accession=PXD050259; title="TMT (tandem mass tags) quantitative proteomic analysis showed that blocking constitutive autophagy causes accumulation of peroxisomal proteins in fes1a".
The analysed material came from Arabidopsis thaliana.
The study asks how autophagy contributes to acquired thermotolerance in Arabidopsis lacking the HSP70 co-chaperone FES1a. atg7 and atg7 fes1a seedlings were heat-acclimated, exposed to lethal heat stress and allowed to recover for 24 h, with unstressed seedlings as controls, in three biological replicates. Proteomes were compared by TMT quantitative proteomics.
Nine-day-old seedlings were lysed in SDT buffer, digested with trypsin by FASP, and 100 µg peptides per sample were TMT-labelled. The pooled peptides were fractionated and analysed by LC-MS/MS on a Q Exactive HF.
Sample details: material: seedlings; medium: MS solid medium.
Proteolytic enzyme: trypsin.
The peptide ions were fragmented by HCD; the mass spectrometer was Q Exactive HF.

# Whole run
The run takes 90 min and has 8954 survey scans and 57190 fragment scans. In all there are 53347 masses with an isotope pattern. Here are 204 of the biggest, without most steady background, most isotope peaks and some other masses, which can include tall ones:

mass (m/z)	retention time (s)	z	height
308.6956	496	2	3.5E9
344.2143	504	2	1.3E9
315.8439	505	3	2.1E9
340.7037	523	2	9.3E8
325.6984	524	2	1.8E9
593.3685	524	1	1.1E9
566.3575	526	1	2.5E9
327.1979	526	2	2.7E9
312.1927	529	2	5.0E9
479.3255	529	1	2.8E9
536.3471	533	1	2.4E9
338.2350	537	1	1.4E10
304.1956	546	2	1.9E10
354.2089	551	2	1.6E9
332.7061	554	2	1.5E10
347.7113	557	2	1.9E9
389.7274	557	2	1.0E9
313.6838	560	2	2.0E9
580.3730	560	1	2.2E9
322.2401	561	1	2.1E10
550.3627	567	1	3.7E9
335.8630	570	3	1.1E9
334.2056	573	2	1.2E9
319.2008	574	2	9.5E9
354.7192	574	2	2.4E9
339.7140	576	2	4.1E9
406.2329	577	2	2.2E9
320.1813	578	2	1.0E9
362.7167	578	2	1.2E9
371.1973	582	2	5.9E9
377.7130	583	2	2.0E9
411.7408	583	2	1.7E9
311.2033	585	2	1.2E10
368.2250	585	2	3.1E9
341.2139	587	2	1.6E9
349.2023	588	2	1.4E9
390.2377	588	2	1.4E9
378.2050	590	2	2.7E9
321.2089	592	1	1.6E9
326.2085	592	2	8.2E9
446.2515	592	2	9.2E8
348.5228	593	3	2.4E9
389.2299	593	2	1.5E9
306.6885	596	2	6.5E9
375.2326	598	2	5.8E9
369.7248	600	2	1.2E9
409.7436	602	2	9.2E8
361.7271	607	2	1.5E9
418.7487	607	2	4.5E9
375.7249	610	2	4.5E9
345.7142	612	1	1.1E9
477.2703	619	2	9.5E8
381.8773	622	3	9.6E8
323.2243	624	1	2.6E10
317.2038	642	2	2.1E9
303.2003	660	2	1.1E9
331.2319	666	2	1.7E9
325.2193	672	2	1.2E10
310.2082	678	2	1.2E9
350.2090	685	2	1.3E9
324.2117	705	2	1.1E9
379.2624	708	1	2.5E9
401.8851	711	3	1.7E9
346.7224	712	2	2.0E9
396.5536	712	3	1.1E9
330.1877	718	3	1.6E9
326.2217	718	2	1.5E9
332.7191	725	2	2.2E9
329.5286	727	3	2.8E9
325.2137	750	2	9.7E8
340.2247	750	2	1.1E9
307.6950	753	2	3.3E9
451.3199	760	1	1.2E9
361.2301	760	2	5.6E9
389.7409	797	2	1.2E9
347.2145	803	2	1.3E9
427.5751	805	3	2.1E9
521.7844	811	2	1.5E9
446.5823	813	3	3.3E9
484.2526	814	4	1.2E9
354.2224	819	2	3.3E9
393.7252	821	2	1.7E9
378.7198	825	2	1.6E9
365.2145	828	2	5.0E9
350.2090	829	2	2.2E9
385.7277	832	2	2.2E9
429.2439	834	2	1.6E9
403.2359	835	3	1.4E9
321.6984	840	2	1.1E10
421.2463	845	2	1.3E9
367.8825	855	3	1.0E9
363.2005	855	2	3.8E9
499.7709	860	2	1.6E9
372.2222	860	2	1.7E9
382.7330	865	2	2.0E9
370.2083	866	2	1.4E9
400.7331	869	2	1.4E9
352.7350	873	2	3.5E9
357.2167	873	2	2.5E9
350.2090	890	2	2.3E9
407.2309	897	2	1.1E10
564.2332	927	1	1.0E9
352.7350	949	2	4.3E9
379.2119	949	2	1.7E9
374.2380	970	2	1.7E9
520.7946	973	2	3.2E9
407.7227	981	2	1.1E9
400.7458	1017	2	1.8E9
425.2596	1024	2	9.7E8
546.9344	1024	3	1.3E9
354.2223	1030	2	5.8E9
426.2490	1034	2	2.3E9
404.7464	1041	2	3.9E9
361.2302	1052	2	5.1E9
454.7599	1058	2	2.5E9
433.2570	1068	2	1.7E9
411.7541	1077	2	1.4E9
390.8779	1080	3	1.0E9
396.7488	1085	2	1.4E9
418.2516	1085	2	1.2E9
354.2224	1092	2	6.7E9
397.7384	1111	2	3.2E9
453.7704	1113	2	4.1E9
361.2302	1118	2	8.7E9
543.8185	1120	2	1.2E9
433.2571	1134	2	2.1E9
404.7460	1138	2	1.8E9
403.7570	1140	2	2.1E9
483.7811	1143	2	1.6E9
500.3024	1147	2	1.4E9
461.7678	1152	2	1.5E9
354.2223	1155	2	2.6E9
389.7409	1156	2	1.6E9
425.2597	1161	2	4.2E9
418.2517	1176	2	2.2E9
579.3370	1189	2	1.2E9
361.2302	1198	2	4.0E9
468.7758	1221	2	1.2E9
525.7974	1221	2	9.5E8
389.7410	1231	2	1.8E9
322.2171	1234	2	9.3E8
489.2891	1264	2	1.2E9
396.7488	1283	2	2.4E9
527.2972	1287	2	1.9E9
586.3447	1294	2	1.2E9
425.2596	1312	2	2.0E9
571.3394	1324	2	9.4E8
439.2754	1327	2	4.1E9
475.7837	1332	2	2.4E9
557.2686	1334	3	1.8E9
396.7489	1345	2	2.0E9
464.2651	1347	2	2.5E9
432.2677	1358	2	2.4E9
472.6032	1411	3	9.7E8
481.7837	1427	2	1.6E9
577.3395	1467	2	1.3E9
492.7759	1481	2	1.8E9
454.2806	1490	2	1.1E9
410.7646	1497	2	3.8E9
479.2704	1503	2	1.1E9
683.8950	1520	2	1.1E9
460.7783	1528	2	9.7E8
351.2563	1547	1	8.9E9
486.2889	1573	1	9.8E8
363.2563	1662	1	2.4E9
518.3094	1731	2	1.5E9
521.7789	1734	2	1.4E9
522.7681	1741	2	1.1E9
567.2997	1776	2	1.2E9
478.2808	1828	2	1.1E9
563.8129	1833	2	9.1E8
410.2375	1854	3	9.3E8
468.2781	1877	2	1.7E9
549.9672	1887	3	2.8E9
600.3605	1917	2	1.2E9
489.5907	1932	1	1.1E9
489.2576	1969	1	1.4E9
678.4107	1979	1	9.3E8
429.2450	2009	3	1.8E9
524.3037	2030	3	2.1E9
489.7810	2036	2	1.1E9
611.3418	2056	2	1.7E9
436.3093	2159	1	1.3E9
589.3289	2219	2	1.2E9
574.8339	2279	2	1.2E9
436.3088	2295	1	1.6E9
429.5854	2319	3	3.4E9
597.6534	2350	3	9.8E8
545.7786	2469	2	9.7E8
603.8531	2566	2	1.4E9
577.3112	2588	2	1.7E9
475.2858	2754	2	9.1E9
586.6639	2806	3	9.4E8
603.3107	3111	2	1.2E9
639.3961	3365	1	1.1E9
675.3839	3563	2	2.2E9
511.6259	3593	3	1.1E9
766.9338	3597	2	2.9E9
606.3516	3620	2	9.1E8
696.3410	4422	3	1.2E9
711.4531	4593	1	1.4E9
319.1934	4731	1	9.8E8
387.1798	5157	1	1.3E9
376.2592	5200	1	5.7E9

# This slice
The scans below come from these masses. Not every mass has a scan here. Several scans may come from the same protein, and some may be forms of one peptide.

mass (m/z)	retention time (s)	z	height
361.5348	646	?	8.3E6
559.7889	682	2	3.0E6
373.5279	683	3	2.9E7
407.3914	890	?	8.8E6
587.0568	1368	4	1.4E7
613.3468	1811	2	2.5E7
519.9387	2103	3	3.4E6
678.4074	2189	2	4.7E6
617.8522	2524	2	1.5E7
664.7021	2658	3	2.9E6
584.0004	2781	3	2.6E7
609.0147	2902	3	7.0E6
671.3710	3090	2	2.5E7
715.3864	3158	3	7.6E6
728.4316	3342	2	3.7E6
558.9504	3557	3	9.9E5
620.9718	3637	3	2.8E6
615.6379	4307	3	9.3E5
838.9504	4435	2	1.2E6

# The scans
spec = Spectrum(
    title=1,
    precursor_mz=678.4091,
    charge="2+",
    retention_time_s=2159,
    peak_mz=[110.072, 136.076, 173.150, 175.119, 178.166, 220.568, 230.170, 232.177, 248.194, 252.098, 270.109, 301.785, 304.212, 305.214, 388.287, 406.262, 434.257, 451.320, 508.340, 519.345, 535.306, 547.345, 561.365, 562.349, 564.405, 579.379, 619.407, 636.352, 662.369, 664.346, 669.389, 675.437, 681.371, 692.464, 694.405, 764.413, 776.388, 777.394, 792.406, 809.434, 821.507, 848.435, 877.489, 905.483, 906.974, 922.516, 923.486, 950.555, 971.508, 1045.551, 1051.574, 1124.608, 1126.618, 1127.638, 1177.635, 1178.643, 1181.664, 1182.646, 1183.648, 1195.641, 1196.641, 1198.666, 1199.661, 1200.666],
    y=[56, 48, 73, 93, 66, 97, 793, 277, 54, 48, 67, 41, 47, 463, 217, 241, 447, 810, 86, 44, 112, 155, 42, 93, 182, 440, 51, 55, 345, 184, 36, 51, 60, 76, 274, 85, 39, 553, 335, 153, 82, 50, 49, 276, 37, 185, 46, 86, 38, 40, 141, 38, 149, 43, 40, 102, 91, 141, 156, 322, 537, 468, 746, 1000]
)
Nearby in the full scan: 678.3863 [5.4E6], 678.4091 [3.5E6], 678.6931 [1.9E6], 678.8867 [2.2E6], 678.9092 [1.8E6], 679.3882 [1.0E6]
Match: (+304.21)-TEEAIGK(+304.21)
Assignment confidence: 35%
Alternative assignments: (+304.21)-TEEIAGK(+304.21) (confidence 30%); something else (confidence 35%)
Source protein: hypothetical protein (AT9943_LOCUS20431, A0A7G2FF44), if the peptide is right
Matched peaks, taking the likeliest candidate: 305.21 -> tag ion | 406.26 -> b1 | 451.32 -> y1 | 508.34 -> y2 | 535.31 -> b2 | 636.35 -> a3 | 664.35 -> b3 | 675.44 -> y4-NH3 | 692.46 -> y4 | 821.51 -> y5 | 877.49 -> a6 | 905.48 -> b6 | 950.56 -> y6

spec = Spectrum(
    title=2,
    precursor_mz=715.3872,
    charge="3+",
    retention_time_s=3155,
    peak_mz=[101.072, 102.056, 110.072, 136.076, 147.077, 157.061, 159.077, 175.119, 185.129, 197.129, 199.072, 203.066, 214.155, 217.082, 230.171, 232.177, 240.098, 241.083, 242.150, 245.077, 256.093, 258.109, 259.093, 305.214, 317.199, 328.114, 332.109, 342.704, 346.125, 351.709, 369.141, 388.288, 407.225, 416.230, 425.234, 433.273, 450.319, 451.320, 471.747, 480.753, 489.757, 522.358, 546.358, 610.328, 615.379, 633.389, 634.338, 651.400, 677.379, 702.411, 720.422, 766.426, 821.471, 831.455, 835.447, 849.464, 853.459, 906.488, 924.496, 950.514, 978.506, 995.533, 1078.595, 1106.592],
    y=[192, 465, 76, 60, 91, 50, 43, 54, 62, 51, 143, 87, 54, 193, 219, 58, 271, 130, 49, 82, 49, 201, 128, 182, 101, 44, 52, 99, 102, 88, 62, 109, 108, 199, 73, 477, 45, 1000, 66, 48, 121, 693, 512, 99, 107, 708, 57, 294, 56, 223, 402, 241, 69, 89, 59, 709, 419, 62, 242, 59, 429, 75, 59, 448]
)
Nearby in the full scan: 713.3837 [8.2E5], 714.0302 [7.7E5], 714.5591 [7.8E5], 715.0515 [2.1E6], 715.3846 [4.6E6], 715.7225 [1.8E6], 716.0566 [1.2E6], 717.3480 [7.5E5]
Match: (+304.21)-QLSSEEQLASDEAK(+304.21) isolated at M+1
Assignment confidence: 99%
Source protein: At5g13560 (At5g13560, Q8GY46)
Matched peaks: 101.07 -> imm(Q) | 102.06 -> imm(E) | 159.08 -> int AS | 185.13 -> int LA | 199.07 -> int SE-H2O | 203.07 -> int SD | 214.16 -> int QL-CO | 217.08 -> int SE | 240.10 -> int EQ-H2O | 241.08 -> int EE-H2O | 242.15 -> int QL | 245.08 -> int DE | 258.11 -> int EQ | 259.09 -> int EE | 305.21 -> tag ion | 317.20 -> y3-H2O++ | 328.11 -> int SEE-H2O | 332.11 -> int SDE | 346.13 -> int SEE | 433.27 -> b1 | 451.32 -> y1 | 522.36 -> y2 | 546.36 -> b2 | 615.38 -> b3-H2O | 633.39 -> b3 | 651.40 -> y3 | 702.41 -> b4-H2O | 720.42 -> b4 | 766.43 -> y4 | 821.47 -> a5 | 831.46 -> b5-H2O | 835.45 -> y5-H2O | 849.46 -> b5 | 853.46 -> y5 | 906.49 -> y6-H2O | 924.50 -> y6 | 950.51 -> a6 | 978.51 -> b6

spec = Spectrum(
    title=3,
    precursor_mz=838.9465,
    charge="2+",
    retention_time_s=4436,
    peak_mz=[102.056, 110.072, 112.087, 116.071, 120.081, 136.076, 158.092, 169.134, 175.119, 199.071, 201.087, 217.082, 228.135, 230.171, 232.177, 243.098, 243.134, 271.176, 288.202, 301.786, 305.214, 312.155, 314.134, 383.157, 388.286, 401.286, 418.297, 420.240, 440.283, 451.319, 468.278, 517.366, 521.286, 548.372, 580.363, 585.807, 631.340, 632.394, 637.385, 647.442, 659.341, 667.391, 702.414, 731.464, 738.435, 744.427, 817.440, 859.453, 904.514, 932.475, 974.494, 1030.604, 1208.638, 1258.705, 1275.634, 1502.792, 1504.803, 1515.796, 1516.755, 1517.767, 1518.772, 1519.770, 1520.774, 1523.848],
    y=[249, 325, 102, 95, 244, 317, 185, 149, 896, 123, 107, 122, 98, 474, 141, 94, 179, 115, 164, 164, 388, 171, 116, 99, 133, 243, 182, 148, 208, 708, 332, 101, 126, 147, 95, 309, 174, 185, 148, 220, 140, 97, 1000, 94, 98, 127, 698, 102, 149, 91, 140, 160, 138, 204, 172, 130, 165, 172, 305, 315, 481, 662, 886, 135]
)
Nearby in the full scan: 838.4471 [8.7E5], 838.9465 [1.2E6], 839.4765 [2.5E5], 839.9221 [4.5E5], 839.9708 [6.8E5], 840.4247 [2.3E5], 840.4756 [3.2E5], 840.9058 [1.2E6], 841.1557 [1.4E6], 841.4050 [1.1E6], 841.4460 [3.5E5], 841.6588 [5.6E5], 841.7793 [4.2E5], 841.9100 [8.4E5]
Match: (+304.21)-YYLDDTAEIIR isolated at M+1
Assignment confidence: 99%
Source protein: Alpha,alpha-trehalose-phosphate synthase [UDP-forming] 5 (TPS5, O23617)
Matched peaks: 102.06 -> imm(E) | 112.09 -> imm(R-NH3) | 136.08 -> imm(Y) | 158.09 -> y1-NH3 | 175.12 -> y1 | 271.18 -> y2-NH3 | 288.20 -> y2 | 305.21 -> tag ion | 401.29 -> y3 | 440.28 -> a1 | 468.28 -> b1 | 631.34 -> b2 | 702.41 -> y6 | 744.43 -> b3 | 817.44 -> y7 | 859.45 -> b4 | 932.48 -> y8

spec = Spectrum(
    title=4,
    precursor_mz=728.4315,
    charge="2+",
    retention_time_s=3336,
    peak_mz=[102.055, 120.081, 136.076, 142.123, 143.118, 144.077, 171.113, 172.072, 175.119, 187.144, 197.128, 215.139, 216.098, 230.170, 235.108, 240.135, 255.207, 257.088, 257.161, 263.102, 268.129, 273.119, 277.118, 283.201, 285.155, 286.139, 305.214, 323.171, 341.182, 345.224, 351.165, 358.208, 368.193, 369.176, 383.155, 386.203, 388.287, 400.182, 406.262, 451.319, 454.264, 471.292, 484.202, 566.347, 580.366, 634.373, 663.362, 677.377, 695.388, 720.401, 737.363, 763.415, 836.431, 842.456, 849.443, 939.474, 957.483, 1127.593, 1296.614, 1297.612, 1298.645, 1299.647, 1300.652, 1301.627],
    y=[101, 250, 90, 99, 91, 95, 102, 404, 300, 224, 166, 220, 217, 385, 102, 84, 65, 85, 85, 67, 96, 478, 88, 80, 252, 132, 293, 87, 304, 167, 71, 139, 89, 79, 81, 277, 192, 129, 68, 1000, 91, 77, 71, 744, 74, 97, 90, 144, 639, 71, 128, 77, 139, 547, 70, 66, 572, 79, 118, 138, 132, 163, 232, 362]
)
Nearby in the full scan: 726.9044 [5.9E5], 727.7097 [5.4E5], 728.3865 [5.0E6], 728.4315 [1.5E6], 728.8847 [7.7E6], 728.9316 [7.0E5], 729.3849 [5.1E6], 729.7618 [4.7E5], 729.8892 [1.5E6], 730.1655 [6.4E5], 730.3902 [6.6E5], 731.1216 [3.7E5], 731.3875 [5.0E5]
Match: (+304.21)-TLDELEK(+304.21)
Assignment confidence: 75%
Alternative assignments: (+304.21)-TIDELEK(+304.21) (confidence 15%)
Source protein: At5g13560 (At5g13560, Q8GY46)
Matched peaks, taking the likeliest candidate: 102.06 -> imm(E) | 305.21 -> tag ion | 406.26 -> b1 | 451.32 -> y1 | 580.37 -> y2 | 634.37 -> b3 | 763.42 -> b4
Apparently also in the isolation window: (+304.21)-SSEEVFEAVR, charge 2, m/z 728.88; its peaks: 175.12 -> y1 | 345.22 -> y3 | 720.40 -> y6 | 737.36 -> b4 | 836.43 -> b5 | 849.44 -> y7

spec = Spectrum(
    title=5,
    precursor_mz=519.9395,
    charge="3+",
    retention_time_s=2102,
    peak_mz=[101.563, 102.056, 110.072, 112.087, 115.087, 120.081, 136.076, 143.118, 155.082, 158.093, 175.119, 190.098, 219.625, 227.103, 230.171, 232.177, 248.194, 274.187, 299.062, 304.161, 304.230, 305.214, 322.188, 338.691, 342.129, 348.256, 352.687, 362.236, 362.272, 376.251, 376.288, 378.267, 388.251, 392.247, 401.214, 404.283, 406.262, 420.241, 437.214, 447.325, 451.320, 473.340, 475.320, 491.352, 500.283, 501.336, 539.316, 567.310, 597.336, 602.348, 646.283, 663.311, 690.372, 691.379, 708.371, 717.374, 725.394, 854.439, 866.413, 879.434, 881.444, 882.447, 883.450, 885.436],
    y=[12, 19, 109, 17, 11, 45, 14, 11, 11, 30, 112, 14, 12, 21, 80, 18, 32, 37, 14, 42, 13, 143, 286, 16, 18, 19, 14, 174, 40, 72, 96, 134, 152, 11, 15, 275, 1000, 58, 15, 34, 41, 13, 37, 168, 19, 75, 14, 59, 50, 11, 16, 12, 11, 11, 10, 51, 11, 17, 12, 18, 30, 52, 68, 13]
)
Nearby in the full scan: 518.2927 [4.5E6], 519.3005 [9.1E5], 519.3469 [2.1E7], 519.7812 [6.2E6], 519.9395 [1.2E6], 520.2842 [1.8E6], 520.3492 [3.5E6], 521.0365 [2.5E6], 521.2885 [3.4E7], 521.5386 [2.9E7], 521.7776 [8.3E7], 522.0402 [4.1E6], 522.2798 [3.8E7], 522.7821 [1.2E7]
Match: (+304.21)-DFHEQPPEVR
Assignment confidence: 90%
Source protein: 1-aminocyclopropane-1-carboxylate oxidase homolog 2 (At1g06640, Q9C5K7)
Matched peaks: 102.06 -> imm(E) | 110.07 -> imm(H) | 112.09 -> imm(R-NH3) | 120.08 -> imm(F) | 158.09 -> y1-NH3 | 175.12 -> y1 | 274.19 -> y2 | 305.21 -> tag ion | 352.69 -> b3++ | 392.25 -> a1 | 420.24 -> b1 | 500.28 -> y4 | 539.32 -> a2 | 567.31 -> b2 | 597.34 -> y5 | 708.37 -> y6-NH3 | 725.39 -> y6 | 854.44 -> y7

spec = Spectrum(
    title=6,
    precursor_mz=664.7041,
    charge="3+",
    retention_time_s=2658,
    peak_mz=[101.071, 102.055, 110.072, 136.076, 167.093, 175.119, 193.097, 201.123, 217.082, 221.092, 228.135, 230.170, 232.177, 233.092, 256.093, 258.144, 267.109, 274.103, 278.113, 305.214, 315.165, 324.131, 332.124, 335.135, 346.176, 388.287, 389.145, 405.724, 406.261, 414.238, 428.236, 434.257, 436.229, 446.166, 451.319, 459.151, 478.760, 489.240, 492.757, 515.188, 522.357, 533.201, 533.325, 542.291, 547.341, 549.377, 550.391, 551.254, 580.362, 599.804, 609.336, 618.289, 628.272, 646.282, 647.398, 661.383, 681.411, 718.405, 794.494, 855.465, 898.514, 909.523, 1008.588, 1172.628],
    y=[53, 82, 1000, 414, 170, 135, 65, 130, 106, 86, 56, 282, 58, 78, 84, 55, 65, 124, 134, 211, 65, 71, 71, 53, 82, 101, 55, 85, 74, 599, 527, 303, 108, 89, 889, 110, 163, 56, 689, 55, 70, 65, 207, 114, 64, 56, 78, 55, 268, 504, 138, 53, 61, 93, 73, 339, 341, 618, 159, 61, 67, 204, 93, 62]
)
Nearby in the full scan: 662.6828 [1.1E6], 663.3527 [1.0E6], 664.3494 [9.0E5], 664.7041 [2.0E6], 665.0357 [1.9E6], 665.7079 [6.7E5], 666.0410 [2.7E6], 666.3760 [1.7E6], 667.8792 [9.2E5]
Match: (+304.21)-EVQGHEVDLTEK(+304.21)
Assignment confidence: 99%
Source protein: hypothetical protein (AT9943_LOCUS4640, A0A7G2E431)
Matched peaks: 101.07 -> imm(Q) | 102.06 -> imm(E) | 110.07 -> imm(H) | 228.14 -> int VQ | 267.11 -> int HE | 305.21 -> tag ion | 324.13 -> int GHE | 406.26 -> a1 | 428.24 -> b5++ | 434.26 -> b1 | 451.32 -> y1 | 492.76 -> b6++ | 533.33 -> b2 | 542.29 -> b7++ | 580.36 -> y2 | 599.80 -> b8++ | 661.38 -> b3 | 681.41 -> y3 | 718.41 -> b4 | 794.49 -> y4 | 855.47 -> b5 | 909.52 -> y5 | 1008.59 -> y6

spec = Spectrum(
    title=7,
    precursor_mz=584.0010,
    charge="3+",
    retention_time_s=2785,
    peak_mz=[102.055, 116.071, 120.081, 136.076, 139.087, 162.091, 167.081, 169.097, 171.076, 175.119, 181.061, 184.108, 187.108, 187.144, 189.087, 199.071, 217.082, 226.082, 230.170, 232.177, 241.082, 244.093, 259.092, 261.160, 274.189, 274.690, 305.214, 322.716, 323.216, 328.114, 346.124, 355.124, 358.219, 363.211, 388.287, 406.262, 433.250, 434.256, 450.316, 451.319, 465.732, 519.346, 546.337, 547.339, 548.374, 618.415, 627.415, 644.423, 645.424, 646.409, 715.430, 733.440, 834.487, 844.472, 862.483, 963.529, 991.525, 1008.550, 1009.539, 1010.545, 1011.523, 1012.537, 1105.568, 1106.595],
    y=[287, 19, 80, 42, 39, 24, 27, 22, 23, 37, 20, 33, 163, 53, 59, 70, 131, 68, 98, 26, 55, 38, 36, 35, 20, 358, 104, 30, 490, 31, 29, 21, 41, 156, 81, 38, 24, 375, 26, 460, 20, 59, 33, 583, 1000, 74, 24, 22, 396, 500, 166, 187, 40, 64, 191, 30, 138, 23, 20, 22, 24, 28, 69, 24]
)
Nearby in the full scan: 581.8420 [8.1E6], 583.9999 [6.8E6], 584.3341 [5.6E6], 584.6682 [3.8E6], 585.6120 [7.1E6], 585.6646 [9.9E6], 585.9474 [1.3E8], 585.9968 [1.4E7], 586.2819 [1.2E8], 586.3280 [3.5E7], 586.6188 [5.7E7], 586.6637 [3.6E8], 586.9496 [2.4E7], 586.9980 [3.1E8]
Match: (+304.21)-ELVSEENPPK(+304.21)
Assignment confidence: 99%
Source protein: 1-aminocyclopropane-1-carboxylate oxidase homolog 2 (At1g06640, Q9C5K7) (or a close relative)
Matched peaks: 102.06 -> imm(E) | 169.10 -> int VS-H2O | 187.11 -> int VS | 189.09 -> int SE-CO | 199.07 -> int SE-H2O | 217.08 -> int SE | 226.08 -> int EN-H2O | 241.08 -> int EE-H2O | 244.09 -> int EN | 259.09 -> int EE | 274.69 -> y2++ | 305.21 -> tag ion | 323.22 -> y3++ | 328.11 -> int SEE-H2O | 346.12 -> int SEE | 406.26 -> a1 | 434.26 -> b1 | 451.32 -> y1 | 519.35 -> a2 | 547.34 -> b2 | 548.37 -> y2 | 618.42 -> a3 | 627.42 -> y3-H2O | 645.42 -> y3 | 646.41 -> b3 | 715.43 -> b4-H2O | 733.44 -> b4 | 834.49 -> a5 | 844.47 -> b5-H2O | 862.48 -> b5 | 963.53 -> a6 | 991.53 -> b6 | 1105.57 -> b7

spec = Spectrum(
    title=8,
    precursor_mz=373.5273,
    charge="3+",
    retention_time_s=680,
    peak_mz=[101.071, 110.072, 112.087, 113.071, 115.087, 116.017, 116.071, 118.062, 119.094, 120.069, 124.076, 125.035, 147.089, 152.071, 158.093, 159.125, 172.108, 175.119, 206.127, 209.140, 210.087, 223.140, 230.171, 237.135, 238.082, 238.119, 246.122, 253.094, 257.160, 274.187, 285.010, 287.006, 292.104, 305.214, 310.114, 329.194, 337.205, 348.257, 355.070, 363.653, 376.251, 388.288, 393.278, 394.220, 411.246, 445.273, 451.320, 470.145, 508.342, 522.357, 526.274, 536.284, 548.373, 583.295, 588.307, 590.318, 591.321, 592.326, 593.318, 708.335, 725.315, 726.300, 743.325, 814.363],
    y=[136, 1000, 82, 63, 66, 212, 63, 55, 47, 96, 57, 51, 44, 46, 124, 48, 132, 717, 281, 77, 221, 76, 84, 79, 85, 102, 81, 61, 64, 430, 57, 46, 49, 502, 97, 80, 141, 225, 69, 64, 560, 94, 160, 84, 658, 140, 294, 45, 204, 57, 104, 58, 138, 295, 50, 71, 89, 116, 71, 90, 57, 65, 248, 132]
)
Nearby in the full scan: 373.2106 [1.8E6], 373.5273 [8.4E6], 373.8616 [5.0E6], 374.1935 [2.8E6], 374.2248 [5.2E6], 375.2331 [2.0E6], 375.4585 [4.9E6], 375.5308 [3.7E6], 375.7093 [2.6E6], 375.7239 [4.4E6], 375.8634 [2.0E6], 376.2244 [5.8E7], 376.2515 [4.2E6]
Match: (+304.21)-AC(+57.02)GDHVR
Assignment confidence: 99%
Source protein: Alpha,alpha-trehalose-phosphate synthase [UDP-forming] 5 (TPS5, O23617)
Matched peaks: 110.07 -> imm(H) | 112.09 -> imm(R-NH3) | 158.09 -> y1-NH3 | 175.12 -> y1 | 206.13 -> y3++ | 209.14 -> int HV-CO | 237.14 -> int HV | 253.09 -> int DH | 257.16 -> y2-NH3 | 274.19 -> y2 | 305.21 -> tag ion | 310.11 -> int GDH | 348.26 -> a1 | 363.65 -> y6-NH3++ | 376.25 -> b1 | 394.22 -> y3-NH3 | 411.25 -> y3 | 470.15 -> int C(+57.02)GDH | 526.27 -> y4 | 536.28 -> b2 | 583.30 -> y5 | 708.34 -> b4 | 725.32 -> y6-H2O | 726.30 -> y6-NH3 | 743.33 -> y6

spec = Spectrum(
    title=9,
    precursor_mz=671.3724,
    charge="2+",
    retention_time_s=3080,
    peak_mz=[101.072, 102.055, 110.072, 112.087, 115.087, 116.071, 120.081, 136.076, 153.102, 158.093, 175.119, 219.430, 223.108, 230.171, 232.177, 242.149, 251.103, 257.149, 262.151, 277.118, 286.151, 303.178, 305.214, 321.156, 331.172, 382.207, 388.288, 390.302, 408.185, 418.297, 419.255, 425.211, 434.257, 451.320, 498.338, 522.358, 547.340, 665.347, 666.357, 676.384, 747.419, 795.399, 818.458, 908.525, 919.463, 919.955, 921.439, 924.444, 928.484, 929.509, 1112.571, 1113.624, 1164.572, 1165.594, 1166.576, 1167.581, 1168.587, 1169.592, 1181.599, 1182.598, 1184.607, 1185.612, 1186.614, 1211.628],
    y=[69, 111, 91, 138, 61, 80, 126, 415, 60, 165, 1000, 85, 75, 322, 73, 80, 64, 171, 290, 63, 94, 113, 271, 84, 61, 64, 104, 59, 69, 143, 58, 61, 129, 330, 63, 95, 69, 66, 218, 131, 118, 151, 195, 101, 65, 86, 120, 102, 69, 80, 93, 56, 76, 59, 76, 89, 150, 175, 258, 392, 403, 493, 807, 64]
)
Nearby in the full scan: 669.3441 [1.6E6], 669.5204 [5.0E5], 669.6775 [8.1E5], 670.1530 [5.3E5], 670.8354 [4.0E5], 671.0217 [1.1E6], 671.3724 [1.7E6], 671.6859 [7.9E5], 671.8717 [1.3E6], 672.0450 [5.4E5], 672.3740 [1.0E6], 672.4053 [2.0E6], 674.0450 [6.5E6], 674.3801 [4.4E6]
Match: (+304.21)-LEEAAVSYR
Assignment confidence: 99%
Source protein: At5g13560 (At5g13560, Q8GY46)
Matched peaks: 102.06 -> imm(E) | 112.09 -> imm(R-NH3) | 136.08 -> imm(Y) | 158.09 -> y1-NH3 | 175.12 -> y1 | 242.15 -> int AAV | 305.21 -> tag ion | 321.16 -> y2-NH3 | 390.30 -> a1 | 408.19 -> y3-NH3 | 418.30 -> b1 | 425.21 -> y3 | 547.34 -> b2 | 666.36 -> y6 | 676.38 -> b3 | 747.42 -> b4 | 795.40 -> y7 | 818.46 -> b5 | 924.44 -> y8

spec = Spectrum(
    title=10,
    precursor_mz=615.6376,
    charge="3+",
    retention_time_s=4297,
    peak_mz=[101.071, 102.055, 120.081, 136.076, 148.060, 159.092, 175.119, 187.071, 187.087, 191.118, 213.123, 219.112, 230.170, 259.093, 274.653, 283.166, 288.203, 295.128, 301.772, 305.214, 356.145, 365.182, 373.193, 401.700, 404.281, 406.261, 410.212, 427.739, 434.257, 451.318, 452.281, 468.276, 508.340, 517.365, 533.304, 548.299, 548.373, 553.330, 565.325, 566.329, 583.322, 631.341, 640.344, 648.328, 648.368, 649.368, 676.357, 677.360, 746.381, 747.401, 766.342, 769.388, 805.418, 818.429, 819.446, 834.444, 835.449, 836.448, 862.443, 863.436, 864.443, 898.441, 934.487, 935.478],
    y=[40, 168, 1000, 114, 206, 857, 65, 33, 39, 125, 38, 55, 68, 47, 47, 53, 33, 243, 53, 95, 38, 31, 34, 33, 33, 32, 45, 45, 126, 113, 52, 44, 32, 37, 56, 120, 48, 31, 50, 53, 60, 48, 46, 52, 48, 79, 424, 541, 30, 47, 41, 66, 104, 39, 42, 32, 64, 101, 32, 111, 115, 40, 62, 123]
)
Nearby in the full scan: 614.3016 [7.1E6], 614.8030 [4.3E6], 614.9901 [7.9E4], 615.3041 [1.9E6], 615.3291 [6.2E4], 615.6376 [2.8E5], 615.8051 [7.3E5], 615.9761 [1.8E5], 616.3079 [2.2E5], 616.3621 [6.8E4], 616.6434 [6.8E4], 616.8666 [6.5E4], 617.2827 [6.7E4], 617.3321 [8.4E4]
Match: (+304.21)-FMGEEEAVDITGSR
Assignment confidence: 70%
Alternative assignments: (+304.21)-FMGEEEAVDLTGSR (confidence 30%)
Source protein: hypothetical protein (AT9943_LOCUS4640, A0A7G2E431)
Matched peaks, taking the likeliest candidate: 102.06 -> imm(E) | 120.08 -> imm(F) | 175.12 -> y1 | 305.21 -> tag ion | 452.28 -> b1 | 533.30 -> y5 | 583.32 -> b2 | 640.34 -> b3 | 648.33 -> y6 | 747.40 -> y7 | 769.39 -> b4 | 818.43 -> y8 | 898.44 -> b5

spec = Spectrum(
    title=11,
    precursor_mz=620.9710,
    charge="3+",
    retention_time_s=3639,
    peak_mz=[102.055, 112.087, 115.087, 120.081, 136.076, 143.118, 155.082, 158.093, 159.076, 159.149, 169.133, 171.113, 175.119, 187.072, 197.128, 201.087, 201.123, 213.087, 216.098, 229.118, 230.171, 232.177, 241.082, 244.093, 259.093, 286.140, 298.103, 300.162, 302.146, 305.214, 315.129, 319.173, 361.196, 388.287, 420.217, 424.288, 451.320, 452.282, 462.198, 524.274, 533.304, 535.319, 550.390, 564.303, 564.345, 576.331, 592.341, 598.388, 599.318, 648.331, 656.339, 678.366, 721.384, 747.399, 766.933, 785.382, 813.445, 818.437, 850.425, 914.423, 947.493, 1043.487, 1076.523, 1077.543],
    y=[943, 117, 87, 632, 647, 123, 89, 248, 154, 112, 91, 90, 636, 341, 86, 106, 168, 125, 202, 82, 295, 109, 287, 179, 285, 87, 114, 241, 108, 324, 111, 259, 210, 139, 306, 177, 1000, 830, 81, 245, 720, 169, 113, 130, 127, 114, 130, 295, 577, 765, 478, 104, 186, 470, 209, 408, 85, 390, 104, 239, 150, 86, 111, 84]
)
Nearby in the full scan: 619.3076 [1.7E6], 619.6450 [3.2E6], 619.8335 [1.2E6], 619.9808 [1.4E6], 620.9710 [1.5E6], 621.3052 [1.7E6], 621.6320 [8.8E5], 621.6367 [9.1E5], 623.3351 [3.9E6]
Match: (+304.21)-FM(+15.99)GEEEAVDITGSR
Assignment confidence: 70%
Alternative assignments: (+304.21)-FM(+15.99)GEEEAVDLTGSR (confidence 30%)
Source protein: hypothetical protein (AT9943_LOCUS4640, A0A7G2E431)
Matched peaks, taking the likeliest candidate: 102.06 -> imm(E) | 112.09 -> imm(R-NH3) | 120.08 -> imm(F) | 143.12 -> int AV-CO | 158.09 -> y1-NH3 | 159.08 -> int TG | 171.11 -> int AV | 175.12 -> y1 | 187.07 -> int GE | 201.09 -> int EA | 201.12 -> int DI-CO | 229.12 -> int DI | 241.08 -> int EE-H2O | 259.09 -> int EE | 286.14 -> int AVD | 302.15 -> y3-NH3 | 305.21 -> tag ion | 319.17 -> y3 | 420.22 -> y4 | 424.29 -> a1 | 452.28 -> b1 | 533.30 -> y5 | 535.32 -> b2-CH4SO | 592.34 -> b3-CH4SO | 599.32 -> b2 | 648.33 -> y6 | 656.34 -> b3 | 721.38 -> b4-CH4SO | 747.40 -> y7 | 785.38 -> b4 | 818.44 -> y8 | 850.43 -> b5-CH4SO | 914.42 -> b5 | 1076.52 -> y10

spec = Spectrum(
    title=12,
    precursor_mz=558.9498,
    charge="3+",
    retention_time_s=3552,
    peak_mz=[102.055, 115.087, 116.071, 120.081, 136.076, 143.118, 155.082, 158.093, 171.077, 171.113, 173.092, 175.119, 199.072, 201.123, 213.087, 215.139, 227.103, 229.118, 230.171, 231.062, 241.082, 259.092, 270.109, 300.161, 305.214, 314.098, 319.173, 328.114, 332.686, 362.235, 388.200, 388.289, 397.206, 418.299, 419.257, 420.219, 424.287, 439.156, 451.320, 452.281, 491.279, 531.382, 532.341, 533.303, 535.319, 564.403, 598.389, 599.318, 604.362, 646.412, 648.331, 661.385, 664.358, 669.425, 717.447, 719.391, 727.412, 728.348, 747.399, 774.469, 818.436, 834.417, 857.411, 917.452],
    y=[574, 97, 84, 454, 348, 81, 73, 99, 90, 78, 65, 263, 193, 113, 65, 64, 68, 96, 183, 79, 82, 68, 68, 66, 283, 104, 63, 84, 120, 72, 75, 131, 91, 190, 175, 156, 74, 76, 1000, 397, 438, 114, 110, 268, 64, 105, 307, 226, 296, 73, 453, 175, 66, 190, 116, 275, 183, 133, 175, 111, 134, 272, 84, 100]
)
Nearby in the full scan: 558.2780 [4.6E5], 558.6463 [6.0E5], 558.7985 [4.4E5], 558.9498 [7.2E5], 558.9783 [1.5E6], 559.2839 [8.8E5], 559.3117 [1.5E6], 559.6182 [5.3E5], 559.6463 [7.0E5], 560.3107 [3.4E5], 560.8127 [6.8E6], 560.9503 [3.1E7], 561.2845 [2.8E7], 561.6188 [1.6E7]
Match: (+304.21)-FM(+15.99)EEAVDITGSR
Assignment confidence: 99%
Source protein: a variant or close relative of hypothetical protein (AT9943_LOCUS4640, A0A7G2E431)
Matched peaks: 102.06 -> imm(E) | 120.08 -> imm(F) | 158.09 -> y1-NH3 | 175.12 -> y1 | 305.21 -> tag ion | 319.17 -> y3 | 420.22 -> y4 | 424.29 -> a1 | 452.28 -> b1 | 533.30 -> y5 | 535.32 -> b2-CH4SO | 599.32 -> b2 | 648.33 -> y6 | 664.36 -> b3-CH4SO | 747.40 -> y7 | 818.44 -> y8 | 857.41 -> b4

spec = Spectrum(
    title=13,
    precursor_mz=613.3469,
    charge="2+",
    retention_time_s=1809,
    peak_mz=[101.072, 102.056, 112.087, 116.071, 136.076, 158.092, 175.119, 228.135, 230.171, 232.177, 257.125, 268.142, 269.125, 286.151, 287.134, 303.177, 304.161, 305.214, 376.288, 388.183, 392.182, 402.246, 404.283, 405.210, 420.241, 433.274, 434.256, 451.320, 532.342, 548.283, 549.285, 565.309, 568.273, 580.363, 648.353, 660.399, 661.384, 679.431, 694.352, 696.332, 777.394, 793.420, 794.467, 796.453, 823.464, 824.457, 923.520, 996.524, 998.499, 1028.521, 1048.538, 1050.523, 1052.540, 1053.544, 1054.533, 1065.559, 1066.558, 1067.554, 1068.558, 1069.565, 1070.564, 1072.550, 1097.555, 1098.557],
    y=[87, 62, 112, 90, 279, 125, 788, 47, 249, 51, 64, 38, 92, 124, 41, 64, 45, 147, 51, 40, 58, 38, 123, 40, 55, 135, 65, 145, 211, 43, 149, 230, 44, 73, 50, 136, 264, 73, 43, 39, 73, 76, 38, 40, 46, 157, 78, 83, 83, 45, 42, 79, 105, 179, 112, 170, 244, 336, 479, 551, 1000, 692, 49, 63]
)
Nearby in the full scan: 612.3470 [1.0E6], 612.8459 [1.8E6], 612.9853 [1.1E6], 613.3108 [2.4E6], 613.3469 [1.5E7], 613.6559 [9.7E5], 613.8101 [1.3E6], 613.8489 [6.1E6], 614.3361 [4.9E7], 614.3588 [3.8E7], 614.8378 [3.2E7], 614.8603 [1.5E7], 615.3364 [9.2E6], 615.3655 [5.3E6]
Match: (+304.21)-QVEYVQR
Assignment confidence: 99%
Source protein: hypothetical protein (AT9943_LOCUS4640, A0A7G2E431)
Matched peaks: 101.07 -> imm(Q) | 102.06 -> imm(E) | 112.09 -> imm(R-NH3) | 136.08 -> imm(Y) | 158.09 -> y1-NH3 | 175.12 -> y1 | 286.15 -> y2-NH3 | 303.18 -> y2 | 305.21 -> tag ion | 392.18 -> int VEY | 402.25 -> y3 | 433.27 -> b1 | 532.34 -> b2 | 548.28 -> y4-NH3 | 565.31 -> y4 | 661.38 -> b3 | 694.35 -> y5 | 793.42 -> y6 | 923.52 -> b5
Apparently also in the isolation window: (+304.21)-VQQYTER, charge 2, m/z 614.34; its peaks: 304.16 -> y2 | 405.21 -> y3 | 568.27 -> y4 | 660.40 -> b3 | 696.33 -> y5 | 823.46 -> b4

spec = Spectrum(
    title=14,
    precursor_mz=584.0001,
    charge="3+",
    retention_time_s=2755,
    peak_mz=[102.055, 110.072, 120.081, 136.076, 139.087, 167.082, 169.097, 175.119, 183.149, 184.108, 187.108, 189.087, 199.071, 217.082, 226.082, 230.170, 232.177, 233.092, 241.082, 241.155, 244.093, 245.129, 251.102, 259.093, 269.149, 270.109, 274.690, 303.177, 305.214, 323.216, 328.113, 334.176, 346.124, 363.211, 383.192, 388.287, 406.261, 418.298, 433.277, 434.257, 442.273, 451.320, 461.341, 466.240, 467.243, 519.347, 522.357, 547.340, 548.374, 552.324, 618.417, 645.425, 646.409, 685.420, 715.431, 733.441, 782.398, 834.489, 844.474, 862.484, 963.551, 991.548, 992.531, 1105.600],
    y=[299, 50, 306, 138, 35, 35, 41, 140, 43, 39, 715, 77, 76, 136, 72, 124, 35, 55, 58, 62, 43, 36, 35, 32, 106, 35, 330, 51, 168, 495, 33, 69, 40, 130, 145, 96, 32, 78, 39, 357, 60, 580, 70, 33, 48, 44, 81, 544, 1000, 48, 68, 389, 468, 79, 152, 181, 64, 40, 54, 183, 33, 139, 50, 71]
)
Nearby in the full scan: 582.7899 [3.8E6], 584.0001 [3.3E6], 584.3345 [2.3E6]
The same precursor as scan 7. Recurring here: that scan's b3, b4, b5, y1, y2, y2++, y3 and y3++.
Match: (+304.21)-ELVSEENPPK(+304.21)
Assignment confidence: 99%
Source protein: 1-aminocyclopropane-1-carboxylate oxidase homolog 2 (At1g06640, Q9C5K7) (or a close relative)
Matched peaks: 102.06 -> imm(E) | 169.10 -> int VS-H2O | 187.11 -> int VS | 189.09 -> int SE-CO | 199.07 -> int SE-H2O | 217.08 -> int SE | 226.08 -> int EN-H2O | 241.08 -> int EE-H2O | 244.09 -> int EN | 259.09 -> int EE | 274.69 -> y2++ | 305.21 -> tag ion | 323.22 -> y3++ | 328.11 -> int SEE-H2O | 346.12 -> int SEE | 406.26 -> a1 | 434.26 -> b1 | 451.32 -> y1 | 519.35 -> a2 | 547.34 -> b2 | 548.37 -> y2 | 618.42 -> a3 | 645.43 -> y3 | 646.41 -> b3 | 715.43 -> b4-H2O | 733.44 -> b4 | 834.49 -> a5 | 844.47 -> b5-H2O | 862.48 -> b5

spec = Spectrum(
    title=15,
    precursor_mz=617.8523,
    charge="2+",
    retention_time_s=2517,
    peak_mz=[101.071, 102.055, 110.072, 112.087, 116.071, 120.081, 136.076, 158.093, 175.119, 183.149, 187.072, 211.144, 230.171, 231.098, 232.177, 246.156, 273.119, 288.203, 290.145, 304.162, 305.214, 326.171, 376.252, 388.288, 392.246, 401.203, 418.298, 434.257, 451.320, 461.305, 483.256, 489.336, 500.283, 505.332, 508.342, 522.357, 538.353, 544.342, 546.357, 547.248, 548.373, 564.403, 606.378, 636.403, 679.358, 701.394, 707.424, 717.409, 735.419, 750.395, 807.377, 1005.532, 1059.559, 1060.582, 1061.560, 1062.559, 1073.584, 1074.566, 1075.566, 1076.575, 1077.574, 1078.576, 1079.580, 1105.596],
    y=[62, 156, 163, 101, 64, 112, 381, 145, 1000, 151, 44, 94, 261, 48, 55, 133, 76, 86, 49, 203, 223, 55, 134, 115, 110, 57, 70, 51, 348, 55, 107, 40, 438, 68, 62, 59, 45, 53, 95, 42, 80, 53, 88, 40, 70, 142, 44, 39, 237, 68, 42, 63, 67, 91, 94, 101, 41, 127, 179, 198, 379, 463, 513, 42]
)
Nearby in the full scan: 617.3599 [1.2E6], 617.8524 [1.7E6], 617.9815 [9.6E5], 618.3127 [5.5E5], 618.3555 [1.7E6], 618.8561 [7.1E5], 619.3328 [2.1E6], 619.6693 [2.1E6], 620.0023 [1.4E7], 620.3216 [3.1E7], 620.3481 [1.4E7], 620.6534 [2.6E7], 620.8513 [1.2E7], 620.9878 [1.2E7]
Match: (+304.21)-SLTEPIDR
Assignment confidence: 99%
Source protein: SufE-like protein 2, chloroplastic (SUFE2, Q9FXE3) (or a close relative)
Matched peaks: 102.06 -> imm(E) | 112.09 -> imm(R-NH3) | 158.09 -> y1-NH3 | 175.12 -> y1 | 273.12 -> y2-NH3 | 290.15 -> y2 | 305.21 -> tag ion | 326.17 -> int PID | 392.25 -> b1 | 483.26 -> y4-NH3 | 500.28 -> y4 | 505.33 -> b2 | 606.38 -> b3 | 707.42 -> a4 | 717.41 -> b4-H2O | 735.42 -> b4 | 1060.58 -> b7

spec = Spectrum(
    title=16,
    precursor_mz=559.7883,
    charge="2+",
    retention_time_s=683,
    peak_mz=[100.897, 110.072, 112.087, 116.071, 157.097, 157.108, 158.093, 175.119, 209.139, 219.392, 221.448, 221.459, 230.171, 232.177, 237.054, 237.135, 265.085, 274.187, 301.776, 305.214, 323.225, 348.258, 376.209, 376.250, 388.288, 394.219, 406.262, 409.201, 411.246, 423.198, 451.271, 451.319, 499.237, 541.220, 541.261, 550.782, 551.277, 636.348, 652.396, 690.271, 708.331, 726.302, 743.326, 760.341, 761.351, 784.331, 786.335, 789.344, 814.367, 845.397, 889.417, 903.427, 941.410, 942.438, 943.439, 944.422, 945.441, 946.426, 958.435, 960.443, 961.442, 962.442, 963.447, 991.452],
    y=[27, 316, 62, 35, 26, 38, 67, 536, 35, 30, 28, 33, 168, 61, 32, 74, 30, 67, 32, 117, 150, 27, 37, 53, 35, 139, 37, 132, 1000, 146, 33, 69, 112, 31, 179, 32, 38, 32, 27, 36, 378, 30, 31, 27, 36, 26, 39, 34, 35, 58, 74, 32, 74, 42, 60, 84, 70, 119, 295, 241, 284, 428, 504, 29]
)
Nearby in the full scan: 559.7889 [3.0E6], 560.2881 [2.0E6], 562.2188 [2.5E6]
The same neutral mass as scan 8, in a different charge state and at about the same time. The peaks in common include that scan's b1, b4, y1, y2, y3 and y6.
Match: (+304.21)-AC(+57.02)GDHVR
Assignment confidence: 85%
Alternative assignments: something else (confidence 15%)
Source protein: Alpha,alpha-trehalose-phosphate synthase [UDP-forming] 5 (TPS5, O23617)
Matched peaks: 110.07 -> imm(H) | 112.09 -> imm(R-NH3) | 157.11 -> y1-H2O | 158.09 -> y1-NH3 | 175.12 -> y1 | 209.14 -> int HV-CO | 237.14 -> int HV | 274.19 -> y2 | 305.21 -> tag ion | 348.26 -> a1 | 376.25 -> b1 | 394.22 -> y3-NH3 | 411.25 -> y3 | 423.20 -> b5++ | 550.78 -> precursor-H2O++ | 551.28 -> precursor-NH3++ | 708.33 -> b4 | 726.30 -> y6-NH3 | 743.33 -> y6 | 845.40 -> b5

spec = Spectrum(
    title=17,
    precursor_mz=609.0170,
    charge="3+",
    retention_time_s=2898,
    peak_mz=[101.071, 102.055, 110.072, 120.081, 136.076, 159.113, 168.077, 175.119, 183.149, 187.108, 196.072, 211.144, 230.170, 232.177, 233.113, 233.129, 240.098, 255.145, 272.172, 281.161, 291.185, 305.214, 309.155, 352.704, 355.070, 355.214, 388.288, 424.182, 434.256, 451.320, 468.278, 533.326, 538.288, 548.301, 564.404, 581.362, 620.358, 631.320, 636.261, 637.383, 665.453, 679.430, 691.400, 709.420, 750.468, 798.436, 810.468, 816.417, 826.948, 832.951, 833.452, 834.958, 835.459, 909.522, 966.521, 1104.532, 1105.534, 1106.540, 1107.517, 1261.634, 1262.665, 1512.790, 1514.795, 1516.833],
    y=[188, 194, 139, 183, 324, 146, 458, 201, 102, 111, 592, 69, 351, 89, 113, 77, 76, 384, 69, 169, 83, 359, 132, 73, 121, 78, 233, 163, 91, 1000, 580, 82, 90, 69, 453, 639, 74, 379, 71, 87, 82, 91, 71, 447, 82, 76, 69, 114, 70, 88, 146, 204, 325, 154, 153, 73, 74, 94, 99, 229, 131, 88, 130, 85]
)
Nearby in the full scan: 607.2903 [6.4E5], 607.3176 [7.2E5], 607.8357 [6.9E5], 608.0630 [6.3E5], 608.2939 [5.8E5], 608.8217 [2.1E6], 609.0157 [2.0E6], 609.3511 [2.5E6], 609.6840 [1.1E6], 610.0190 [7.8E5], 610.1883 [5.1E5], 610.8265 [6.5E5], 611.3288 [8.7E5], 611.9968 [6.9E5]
Match: (+304.21)-QRDELEADLK(+304.21)
Assignment confidence: 98%
Source protein: At5g13560 (At5g13560, Q8GY46)
Matched peaks: 101.07 -> imm(Q) | 102.06 -> imm(E) | 305.21 -> tag ion | 352.70 -> b3++ | 451.32 -> y1 | 538.29 -> b6++ | 564.40 -> y2 | 631.32 -> b8++ | 679.43 -> y3 | 750.47 -> y4 | 816.42 -> b4-NH3 | 1261.63 -> b8

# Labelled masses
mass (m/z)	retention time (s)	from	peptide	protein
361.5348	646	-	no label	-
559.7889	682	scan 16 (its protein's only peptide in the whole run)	(+304.21)-AC(+57.02)GDHVR	TPS5 (rests on one peptide)
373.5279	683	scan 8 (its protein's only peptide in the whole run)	(+304.21)-AC(+57.02)GDHVR	TPS5 (rests on one peptide)
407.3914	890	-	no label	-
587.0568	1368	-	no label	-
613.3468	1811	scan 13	(+304.21)-QVEYVQR	hypothetical protein (A0A7G2E431)
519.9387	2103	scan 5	(+304.21)-DFHEQPPEVR	At1g06640
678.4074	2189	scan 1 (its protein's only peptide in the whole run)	(+304.21)-TEEAIGK(+304.21) (only a guess)	hypothetical protein (A0A7G2FF44), if the peptide is right (rests on one peptide)
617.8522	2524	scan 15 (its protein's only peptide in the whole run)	(+304.21)-SLTEPIDR	SUFE2 (or a close relative) (rests on one peptide)
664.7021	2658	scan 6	(+304.21)-EVQGHEVDLTEK(+304.21)	hypothetical protein (A0A7G2E431)
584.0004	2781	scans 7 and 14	(+304.21)-ELVSEENPPK(+304.21)	At1g06640 (or a close relative)
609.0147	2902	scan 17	(+304.21)-QRDELEADLK(+304.21)	At5g13560 (Q8GY46)
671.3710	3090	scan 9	(+304.21)-LEEAAVSYR	At5g13560 (Q8GY46)
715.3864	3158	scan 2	(+304.21)-QLSSEEQLASDEAK(+304.21) isolated at M+1	At5g13560 (Q8GY46)
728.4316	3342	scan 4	(+304.21)-TLDELEK(+304.21) (I or L uncertain)	At5g13560 (Q8GY46)
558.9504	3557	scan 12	(+304.21)-FM(+15.99)EEAVDITGSR	a variant or close relative of hypothetical protein (A0A7G2E431)
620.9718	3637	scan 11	(+304.21)-FM(+15.99)GEEEAVDITGSR (I or L uncertain)	hypothetical protein (A0A7G2E431)
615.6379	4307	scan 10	(+304.21)-FMGEEEAVDITGSR (I or L uncertain)	hypothetical protein (A0A7G2E431)
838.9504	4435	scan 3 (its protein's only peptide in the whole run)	(+304.21)-YYLDDTAEIIR isolated at M+1	TPS5 (rests on one peptide)

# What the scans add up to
- Scans 2, 4, 9 and 17: 4 peptides of At5g13560 (At5g13560, Q8GY46). These scans cover residues 65-73, 103-116, 361-370 and 450-456 of its 679 residues.
- Scans 3, 8 and 16: 2 peptides of Alpha,alpha-trehalose-phosphate synthase [UDP-forming] 5 (TPS5, O23617). These scans cover residues 547-553 and 824-834 of its 862 residues.
- Scans 5, 7 and 14: 2 peptides of 1-aminocyclopropane-1-carboxylate oxidase homolog 2 (At1g06640, Q9C5K7). These scans cover residues 118-127 and 331-340 of its 369 residues. 1 of the peptides could also come from a close relative.
- Scans 6, 10, 11, 12 and 13: 4 peptides of hypothetical protein (AT9943_LOCUS4640, A0A7G2E431) or of its close relatives.